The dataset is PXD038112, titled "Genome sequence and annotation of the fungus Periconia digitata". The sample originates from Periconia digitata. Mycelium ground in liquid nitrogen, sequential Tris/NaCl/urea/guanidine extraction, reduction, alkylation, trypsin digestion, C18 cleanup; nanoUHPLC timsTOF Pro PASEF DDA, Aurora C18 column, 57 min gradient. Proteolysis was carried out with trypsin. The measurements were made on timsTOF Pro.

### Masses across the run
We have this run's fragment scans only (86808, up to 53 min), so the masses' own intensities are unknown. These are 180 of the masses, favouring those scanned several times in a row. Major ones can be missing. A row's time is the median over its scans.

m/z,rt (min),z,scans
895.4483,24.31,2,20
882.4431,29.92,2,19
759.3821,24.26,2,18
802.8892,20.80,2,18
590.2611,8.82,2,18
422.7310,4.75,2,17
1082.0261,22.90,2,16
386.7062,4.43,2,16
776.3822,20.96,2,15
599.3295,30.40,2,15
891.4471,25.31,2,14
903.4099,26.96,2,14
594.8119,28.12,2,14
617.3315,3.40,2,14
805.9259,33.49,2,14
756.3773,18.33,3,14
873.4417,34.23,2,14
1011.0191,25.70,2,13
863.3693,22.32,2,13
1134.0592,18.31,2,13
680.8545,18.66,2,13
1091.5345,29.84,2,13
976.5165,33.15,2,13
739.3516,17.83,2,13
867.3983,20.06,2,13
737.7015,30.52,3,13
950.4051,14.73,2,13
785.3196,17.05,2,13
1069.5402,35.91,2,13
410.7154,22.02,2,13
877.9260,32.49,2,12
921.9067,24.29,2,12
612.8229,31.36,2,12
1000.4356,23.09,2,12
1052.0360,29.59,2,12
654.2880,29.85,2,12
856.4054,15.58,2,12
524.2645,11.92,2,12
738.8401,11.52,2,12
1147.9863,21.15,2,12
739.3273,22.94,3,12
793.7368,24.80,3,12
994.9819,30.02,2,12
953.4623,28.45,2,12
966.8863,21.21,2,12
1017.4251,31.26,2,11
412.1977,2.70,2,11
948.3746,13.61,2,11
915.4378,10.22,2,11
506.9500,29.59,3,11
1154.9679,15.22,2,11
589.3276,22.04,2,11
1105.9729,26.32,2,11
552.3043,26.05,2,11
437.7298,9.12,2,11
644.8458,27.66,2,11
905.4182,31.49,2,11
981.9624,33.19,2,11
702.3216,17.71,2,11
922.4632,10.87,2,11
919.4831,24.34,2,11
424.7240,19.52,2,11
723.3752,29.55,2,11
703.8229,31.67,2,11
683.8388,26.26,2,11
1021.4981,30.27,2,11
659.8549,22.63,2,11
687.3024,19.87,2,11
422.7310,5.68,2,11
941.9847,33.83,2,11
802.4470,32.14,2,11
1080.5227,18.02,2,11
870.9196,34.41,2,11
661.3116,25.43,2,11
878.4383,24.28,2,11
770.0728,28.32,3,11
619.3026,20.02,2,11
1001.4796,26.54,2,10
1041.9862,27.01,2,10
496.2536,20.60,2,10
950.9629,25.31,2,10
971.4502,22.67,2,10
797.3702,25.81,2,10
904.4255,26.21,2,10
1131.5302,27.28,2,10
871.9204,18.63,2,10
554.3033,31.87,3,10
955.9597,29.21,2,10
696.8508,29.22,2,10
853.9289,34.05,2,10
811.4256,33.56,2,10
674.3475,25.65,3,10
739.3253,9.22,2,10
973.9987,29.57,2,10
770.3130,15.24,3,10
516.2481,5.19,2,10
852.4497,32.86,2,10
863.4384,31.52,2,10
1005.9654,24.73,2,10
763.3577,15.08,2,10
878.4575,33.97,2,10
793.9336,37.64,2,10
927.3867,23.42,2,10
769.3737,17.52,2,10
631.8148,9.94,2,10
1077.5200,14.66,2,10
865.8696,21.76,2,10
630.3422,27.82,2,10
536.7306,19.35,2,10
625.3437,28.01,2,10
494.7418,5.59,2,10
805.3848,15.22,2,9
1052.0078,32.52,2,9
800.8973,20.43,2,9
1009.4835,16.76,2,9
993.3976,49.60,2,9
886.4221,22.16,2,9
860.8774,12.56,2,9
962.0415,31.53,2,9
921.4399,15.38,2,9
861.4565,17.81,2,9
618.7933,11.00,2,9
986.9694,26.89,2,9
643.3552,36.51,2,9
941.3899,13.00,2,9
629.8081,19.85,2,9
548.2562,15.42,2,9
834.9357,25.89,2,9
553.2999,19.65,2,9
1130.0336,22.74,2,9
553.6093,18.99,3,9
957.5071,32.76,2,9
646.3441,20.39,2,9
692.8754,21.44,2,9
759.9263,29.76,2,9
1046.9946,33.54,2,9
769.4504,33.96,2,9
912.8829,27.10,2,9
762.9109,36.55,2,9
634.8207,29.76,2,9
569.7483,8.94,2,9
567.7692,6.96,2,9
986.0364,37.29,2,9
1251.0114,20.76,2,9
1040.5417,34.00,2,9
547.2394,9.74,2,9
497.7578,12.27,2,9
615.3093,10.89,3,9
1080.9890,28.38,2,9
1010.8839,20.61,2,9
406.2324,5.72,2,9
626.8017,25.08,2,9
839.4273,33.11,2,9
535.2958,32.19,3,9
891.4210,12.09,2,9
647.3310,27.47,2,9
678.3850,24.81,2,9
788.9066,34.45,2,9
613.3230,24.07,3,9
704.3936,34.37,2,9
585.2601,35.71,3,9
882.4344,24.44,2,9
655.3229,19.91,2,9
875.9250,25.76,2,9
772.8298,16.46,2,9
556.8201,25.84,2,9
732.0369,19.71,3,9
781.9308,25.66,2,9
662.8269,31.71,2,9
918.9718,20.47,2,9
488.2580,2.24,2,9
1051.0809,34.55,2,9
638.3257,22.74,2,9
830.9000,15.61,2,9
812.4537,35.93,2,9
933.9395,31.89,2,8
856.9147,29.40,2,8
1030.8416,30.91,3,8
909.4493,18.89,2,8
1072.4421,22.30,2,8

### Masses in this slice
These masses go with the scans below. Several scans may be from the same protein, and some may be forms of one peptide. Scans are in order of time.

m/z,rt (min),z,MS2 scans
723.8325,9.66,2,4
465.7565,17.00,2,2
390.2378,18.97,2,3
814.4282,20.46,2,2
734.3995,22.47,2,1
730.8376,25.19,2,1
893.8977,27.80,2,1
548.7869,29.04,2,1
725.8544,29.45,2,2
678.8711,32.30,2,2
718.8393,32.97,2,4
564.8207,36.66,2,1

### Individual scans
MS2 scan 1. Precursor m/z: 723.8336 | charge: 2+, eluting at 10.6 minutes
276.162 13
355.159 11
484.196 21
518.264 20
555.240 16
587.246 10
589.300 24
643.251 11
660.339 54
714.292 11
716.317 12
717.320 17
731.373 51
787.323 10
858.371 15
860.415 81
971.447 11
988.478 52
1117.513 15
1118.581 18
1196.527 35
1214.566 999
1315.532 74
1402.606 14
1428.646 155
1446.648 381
Fragment assignments:
y2 276.162
int(PEQ) 355.159
int(PEQE) 484.196
y4 518.264
int(PEQEA) 555.240
b5 587.246
y5 589.300
y6 660.339
y7 731.373
b7 787.323
y8 860.415
y9-NH3 971.447
y9 988.478
y10 1117.513
y11 1214.566
parent 1446.648
Rank 1: MTPEQEAAANQTR [almost certain, 99%]
From: C2 domain-containing protein (PDIGIT_LOCUS12575, A0A9W4UR19)

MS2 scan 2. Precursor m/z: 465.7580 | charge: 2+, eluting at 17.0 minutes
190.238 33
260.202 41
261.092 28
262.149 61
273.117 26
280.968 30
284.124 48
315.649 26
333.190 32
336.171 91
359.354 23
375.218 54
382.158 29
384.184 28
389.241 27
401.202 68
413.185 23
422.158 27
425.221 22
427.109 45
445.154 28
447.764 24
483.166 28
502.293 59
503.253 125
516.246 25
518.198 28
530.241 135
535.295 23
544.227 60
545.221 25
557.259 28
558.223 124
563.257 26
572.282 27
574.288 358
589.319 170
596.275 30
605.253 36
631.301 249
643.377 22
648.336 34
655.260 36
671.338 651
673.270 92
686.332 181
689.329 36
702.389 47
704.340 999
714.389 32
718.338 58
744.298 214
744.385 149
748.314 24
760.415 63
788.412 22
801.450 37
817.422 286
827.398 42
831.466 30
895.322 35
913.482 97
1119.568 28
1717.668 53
Fragment assignments: -
Rank 1: unassigned

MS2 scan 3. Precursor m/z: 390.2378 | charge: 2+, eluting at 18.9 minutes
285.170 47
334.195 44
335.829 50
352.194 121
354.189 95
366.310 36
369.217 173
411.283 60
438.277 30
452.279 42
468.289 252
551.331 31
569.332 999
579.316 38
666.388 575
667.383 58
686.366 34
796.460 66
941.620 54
Fragment assignments:
y5^2 285.170
y5-H2O 551.331
y5 569.332
y6 666.388
Rank 1: LPPIPSR [less likely, 30%]
From: histidine kinase (PDIGIT_LOCUS3878, A0A9W4XS68), if the peptide is right

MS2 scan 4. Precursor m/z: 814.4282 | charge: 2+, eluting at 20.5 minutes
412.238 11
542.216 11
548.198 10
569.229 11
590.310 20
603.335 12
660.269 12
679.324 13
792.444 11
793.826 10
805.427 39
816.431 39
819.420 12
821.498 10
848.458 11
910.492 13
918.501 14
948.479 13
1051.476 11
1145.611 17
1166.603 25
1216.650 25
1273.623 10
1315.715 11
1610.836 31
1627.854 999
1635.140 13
Fragment assignments:
y5 590.310
parent-H2O^2 805.427
y7 819.420
b9 910.492
y8 918.501
y10 1145.611
b11 1166.603
y11 1216.650
y12 1315.715
parent 1627.854
Rank 1: PQSVAQVVTQQDVTK [highly likely, 90%]
From: C2 domain-containing protein (PDIGIT_LOCUS12575, A0A9W4UR19)

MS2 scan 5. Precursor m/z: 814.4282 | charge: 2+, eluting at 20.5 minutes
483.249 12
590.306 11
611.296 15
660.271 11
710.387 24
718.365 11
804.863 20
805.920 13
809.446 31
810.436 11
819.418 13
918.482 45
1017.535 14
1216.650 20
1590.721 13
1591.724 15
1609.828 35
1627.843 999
The same precursor as scan 4 and at about the same time. Recurring here: that scan's y5, y7, y8 and y11.
Fragment assignments:
b5 483.249
y5 590.306
b7 710.387
y6 718.365
parent-NH3^2 805.920
b8 809.446
y7 819.418
y8 918.482
y9 1017.535
y11 1216.650
parent 1627.843
Rank 1: PQSVAQVVTQQDVTK [highly likely, 90%]
From: C2 domain-containing protein (PDIGIT_LOCUS12575, A0A9W4UR19)

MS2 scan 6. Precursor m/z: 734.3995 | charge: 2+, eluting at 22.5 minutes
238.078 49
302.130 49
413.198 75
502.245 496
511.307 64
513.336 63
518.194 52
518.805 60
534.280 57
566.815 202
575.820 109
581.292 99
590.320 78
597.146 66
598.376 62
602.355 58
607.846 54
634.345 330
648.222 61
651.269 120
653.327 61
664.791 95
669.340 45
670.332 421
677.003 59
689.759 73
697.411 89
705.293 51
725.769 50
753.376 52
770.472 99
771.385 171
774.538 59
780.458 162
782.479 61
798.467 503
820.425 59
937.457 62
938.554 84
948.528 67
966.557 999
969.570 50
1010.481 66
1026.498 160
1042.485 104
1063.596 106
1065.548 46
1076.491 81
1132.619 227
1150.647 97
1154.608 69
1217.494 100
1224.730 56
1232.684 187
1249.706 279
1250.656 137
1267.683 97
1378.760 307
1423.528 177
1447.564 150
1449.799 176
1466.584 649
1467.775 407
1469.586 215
Fragment assignments:
int(PSVE) 413.198
y5 502.245
b12-H2O^2 566.815
b12^2 575.820
int(PAPSVE) 581.292
y13^2 634.345
y7 670.332
b7 697.411
y8-H2O 753.376
a8 770.472
y8 771.385
b8-H2O 780.458
b8 798.467
b10-H2O 948.528
b10 966.557
y11 1026.498
b11 1063.596
b12-H2O 1132.619
b12 1150.647
y12 1154.608
b13-NH3 1232.684
b13 1249.706
y13-NH3 1250.656
y13 1267.683
b14 1378.760
Rank 1: SIIKPSATPAPSVEA [almost certain, 99%]
From: Ribosomal protein S16 (PDIGIT_LOCUS3129, A0A9W4XFS2)

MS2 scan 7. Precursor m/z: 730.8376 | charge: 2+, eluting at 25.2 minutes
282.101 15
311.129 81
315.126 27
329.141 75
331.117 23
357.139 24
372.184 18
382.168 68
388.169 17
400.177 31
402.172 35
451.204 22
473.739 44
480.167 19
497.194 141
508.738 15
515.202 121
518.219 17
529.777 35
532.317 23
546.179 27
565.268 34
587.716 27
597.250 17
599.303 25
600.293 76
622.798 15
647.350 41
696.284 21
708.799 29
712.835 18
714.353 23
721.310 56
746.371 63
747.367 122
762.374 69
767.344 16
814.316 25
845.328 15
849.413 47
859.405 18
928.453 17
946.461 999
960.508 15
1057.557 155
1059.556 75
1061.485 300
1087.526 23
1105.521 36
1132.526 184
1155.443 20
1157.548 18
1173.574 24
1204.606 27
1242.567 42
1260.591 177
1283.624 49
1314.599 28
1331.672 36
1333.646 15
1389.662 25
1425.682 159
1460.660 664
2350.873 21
Fragment assignments:
b3-H2O 311.129
int(QAD) 315.126
b3 329.141
a4 372.184
b4-H2O 382.168
b4 400.177
y8^2 473.739
b5-H2O 497.194
b5 515.202
y4 532.317
int(PSDDM) 546.179
y5 647.350
y6 762.374
b8 814.316
y7 849.413
y8-H2O 928.453
y8 946.461
y9 1061.485
y10 1132.526
b11-H2O 1155.443
y11-H2O 1242.567
y11 1260.591
y12-NH3 1314.599
parent 1460.660
Rank 1: EAQADPSDDMILR [almost certain, 99%]
From: C2 domain-containing protein (PDIGIT_LOCUS12575, A0A9W4UR19)

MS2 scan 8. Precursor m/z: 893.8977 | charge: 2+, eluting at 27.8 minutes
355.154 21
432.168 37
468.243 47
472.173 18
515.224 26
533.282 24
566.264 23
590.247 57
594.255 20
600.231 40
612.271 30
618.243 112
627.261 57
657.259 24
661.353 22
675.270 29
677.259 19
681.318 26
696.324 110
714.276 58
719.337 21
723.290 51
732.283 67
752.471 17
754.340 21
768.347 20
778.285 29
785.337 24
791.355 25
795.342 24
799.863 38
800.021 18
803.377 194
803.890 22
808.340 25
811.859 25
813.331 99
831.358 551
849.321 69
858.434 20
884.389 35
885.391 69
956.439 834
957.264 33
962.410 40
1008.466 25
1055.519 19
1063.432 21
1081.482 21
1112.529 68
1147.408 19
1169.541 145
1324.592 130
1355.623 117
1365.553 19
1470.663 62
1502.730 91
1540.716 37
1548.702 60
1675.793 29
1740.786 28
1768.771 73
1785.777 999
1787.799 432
Fragment assignments:
b4 432.168
b5-H2O 600.231
b5 618.243
b6-H2O 657.259
b6 675.270
y6 696.324
b7-H2O 714.276
b7 732.283
y14-NH3^2 791.355
y14^2 799.863
b8-H2O 813.331
b8 831.358
parent-NH3^2 885.391
y8 956.439
y9 1055.519
y10 1112.529
y11 1169.541
y12 1355.623
b12-H2O 1365.553
y13 1470.663
Rank 1: TSQDWGGVPYYEASAR [almost certain, 99%]
From: Uncharacterized protein (PDIGIT_LOCUS14199, A0A9W4URI6)

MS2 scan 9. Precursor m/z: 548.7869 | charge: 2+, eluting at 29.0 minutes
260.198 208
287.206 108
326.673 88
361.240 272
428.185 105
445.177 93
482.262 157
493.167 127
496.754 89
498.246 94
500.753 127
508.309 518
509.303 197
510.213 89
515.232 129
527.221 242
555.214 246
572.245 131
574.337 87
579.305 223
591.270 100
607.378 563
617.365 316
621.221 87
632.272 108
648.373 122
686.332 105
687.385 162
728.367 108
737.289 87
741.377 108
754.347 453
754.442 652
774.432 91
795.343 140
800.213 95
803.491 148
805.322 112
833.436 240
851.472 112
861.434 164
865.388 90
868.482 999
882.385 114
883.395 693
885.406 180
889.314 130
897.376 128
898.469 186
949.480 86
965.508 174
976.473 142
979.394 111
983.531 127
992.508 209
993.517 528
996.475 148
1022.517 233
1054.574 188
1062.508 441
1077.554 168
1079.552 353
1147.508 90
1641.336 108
Fragment assignments:
y2 260.198
y3 361.240
y4 508.309
b5-NH3 572.245
y5 607.378
y6 754.442
y7-NH3 851.472
y7 868.482
y8-NH3 965.508
Rank 1: NNNFVFTIK [almost certain, 99%]
From: C2 domain-containing protein (PDIGIT_LOCUS12575, A0A9W4UR19)

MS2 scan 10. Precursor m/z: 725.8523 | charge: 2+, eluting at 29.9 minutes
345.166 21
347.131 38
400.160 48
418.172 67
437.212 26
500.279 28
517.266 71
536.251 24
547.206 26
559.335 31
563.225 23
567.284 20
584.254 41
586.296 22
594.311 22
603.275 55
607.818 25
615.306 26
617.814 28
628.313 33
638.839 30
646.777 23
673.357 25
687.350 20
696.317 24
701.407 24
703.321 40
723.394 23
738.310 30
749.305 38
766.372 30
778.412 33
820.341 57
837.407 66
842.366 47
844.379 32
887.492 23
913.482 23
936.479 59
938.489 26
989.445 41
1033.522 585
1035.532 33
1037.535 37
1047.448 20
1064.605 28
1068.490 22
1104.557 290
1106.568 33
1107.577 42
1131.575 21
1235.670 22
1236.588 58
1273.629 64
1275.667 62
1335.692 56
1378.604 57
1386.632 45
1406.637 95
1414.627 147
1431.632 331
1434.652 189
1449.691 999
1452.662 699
Fragment assignments:
b3 347.131
b4-H2O 400.160
b4 418.172
y3 437.212
y9^2 517.266
y11-H2O^2 607.818
y6 766.372
y7 837.407
y8 936.479
y9 1033.522
y10 1104.557
Rank 1: MSQAPVAESLFDR [almost certain, 99%]
From: C2 domain-containing protein (PDIGIT_LOCUS12575, A0A9W4UR19)

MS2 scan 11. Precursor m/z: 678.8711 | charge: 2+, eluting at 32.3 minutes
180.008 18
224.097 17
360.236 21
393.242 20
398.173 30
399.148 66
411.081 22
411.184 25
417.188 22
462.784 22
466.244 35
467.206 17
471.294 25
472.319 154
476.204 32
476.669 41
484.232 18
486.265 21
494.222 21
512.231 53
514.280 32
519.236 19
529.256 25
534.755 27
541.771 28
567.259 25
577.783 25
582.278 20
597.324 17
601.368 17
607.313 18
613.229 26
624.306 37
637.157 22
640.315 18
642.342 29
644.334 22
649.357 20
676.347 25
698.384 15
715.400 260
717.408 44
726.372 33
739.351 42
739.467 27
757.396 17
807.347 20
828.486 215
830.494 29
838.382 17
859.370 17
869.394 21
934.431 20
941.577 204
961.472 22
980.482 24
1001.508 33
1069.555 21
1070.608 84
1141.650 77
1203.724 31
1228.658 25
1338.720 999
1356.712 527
Fragment assignments:
b4-H2O 398.173
b4-NH3 399.148
y8-NH3^2 462.784
y8^2 471.294
y4 472.319
b5-NH3 512.231
b5 529.256
y5 601.368
b6 642.342
y6-NH3 698.384
y6 715.400
b7-NH3 739.351
y7 828.486
y8 941.577
b9-H2O 980.482
b10 1069.555
y9 1070.608
y10 1141.650
y11 1228.658
Rank 1: QSAELLNEIALR [almost certain, 99%]
From: C2 domain-containing protein (PDIGIT_LOCUS12575, A0A9W4UR19)

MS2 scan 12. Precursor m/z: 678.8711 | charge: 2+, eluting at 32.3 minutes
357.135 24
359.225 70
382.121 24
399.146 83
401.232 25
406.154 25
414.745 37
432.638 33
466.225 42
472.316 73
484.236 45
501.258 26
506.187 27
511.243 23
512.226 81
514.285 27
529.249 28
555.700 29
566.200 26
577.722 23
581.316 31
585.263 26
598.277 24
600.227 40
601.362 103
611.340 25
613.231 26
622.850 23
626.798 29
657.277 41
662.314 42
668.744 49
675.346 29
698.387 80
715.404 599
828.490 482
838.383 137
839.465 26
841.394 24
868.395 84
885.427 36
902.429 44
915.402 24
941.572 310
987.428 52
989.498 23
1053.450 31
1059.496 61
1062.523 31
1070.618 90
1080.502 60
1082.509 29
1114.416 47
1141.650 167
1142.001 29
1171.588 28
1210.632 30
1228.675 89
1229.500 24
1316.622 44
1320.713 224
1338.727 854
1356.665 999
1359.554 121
Same precursor as scan 11 and at about the same time. The peaks in common include that scan's y4, y5, y6, y7, y8, y9, y10 and y11.
Fragment assignments:
b4-NH3 399.146
y7^2 414.745
y4 472.316
b5-H2O 511.243
b5-NH3 512.226
b5 529.249
y5 601.362
y6-NH3 698.387
y6 715.404
y7 828.490
b8-NH3 868.395
b8 885.427
y8 941.572
y9 1070.618
y10 1141.650
y11 1228.675
Rank 1: QSAELLNEIALR [almost certain, 99%]
From: C2 domain-containing protein (PDIGIT_LOCUS12575, A0A9W4UR19)

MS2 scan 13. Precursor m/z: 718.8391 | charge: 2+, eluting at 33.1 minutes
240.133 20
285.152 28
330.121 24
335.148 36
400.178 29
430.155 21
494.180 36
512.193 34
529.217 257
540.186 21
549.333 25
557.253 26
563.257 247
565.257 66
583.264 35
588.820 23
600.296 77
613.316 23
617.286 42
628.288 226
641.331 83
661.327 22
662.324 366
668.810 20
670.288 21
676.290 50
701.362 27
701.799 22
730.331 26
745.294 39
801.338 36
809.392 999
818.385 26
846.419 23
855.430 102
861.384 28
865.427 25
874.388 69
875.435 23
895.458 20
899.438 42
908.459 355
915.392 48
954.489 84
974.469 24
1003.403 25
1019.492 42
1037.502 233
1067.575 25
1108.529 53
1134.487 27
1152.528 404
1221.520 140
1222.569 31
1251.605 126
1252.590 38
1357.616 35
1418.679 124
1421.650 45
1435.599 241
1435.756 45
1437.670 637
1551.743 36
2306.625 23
Fragment assignments:
b3 285.152
y2 335.148
b4 400.178
b5-NH3 512.193
b5 529.217
y4 563.257
a6 600.296
b6 628.288
y5 662.324
y6 809.392
y7 908.459
y8-H2O 1019.492
y8 1037.502
y9 1152.528
y10 1251.605
Rank 1: ANVDEVFVDLC(cam)R [almost certain, 99%]
From: Uncharacterized protein (PDIGIT_LOCUS14199, A0A9W4URI6)

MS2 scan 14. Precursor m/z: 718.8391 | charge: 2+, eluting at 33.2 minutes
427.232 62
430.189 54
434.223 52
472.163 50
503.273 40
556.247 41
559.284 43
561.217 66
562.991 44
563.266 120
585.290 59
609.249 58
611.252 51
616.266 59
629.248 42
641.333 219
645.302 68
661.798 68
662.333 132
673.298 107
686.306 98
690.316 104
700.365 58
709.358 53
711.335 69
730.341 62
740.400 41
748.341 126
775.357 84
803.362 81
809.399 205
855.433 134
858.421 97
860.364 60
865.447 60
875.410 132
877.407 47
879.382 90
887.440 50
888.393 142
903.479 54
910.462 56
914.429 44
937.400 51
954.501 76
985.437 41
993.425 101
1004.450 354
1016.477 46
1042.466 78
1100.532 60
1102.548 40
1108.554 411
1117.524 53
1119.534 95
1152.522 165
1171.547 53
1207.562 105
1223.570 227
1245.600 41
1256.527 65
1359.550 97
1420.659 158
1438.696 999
Same precursor as scan 13 and at about the same time. Recurring here: that scan's y4, y5, y6 and y9.
Fragment assignments:
y4 563.266
y5-NH3 645.302
y5 662.333
b7 775.357
y6 809.399
b10 1102.548
y9 1152.522
Rank 1: ANVDEVFVDLC(cam)R [highly likely, 90%]
From: Uncharacterized protein (PDIGIT_LOCUS14199, A0A9W4URI6)
Likely also present: MVTLGGMGQELQSS (2+), giving y4 434.223, b9 875.410, y12 1207.562, b12 1245.600

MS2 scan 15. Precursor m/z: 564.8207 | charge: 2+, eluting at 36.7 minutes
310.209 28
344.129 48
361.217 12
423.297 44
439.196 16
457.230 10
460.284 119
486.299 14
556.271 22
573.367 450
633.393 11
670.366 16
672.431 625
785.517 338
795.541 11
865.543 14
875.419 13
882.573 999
Fragment assignments:
int(PLV) 310.209
b3 344.129
y3 361.217
b4-H2O 439.196
y4 460.284
b5 556.271
y5 573.367
y6 672.431
y7 785.517
y8-NH3 865.543
y8 882.573
Rank 1: DMPLVLVVSR [almost certain, 99%]
From: C2 domain-containing protein (PDIGIT_LOCUS12575, A0A9W4UR19)

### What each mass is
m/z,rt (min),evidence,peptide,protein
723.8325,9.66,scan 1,MTPEQEAAANQTR,C2 domain-containing protein (A0A9W4UR19)
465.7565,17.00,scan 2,unknown,-
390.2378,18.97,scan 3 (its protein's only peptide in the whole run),LPPIPSR (only a guess),"histidine kinase (A0A9W4XS68), if the peptide is right (rests on one peptide)"
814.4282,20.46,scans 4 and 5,PQSVAQVVTQQDVTK,C2 domain-containing protein (A0A9W4UR19)
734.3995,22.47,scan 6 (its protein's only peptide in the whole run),SIIKPSATPAPSVEA,Ribosomal protein S16 (A0A9W4XFS2) (rests on one peptide)
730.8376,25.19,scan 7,EAQADPSDDMILR,C2 domain-containing protein (A0A9W4UR19)
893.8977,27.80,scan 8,TSQDWGGVPYYEASAR,Uncharacterized protein (A0A9W4URI6)
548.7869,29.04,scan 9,NNNFVFTIK,C2 domain-containing protein (A0A9W4UR19)
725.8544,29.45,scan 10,MSQAPVAESLFDR,C2 domain-containing protein (A0A9W4UR19)
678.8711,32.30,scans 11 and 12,QSAELLNEIALR,C2 domain-containing protein (A0A9W4UR19)
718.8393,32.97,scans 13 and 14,ANVDEVFVDLC(cam)R,Uncharacterized protein (A0A9W4URI6)
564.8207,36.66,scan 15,DMPLVLVVSR,C2 domain-containing protein (A0A9W4UR19)

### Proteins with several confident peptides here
- Scans 1, 4, 5, 7, 9, 10, 11, 12 and 15: 7 peptides of C2 domain-containing protein (PDIGIT_LOCUS12575, A0A9W4UR19). These scans cover residues 251-260, 449-460, 510-522, 830-842, 912-920, 1099-1113 and 1299-1311 of its 1363 residues.
- Scans 8, 13 and 14: 2 peptides of Uncharacterized protein (PDIGIT_LOCUS14199, A0A9W4URI6). These scans cover residues 308-323 and 326-337 of its 366 residues.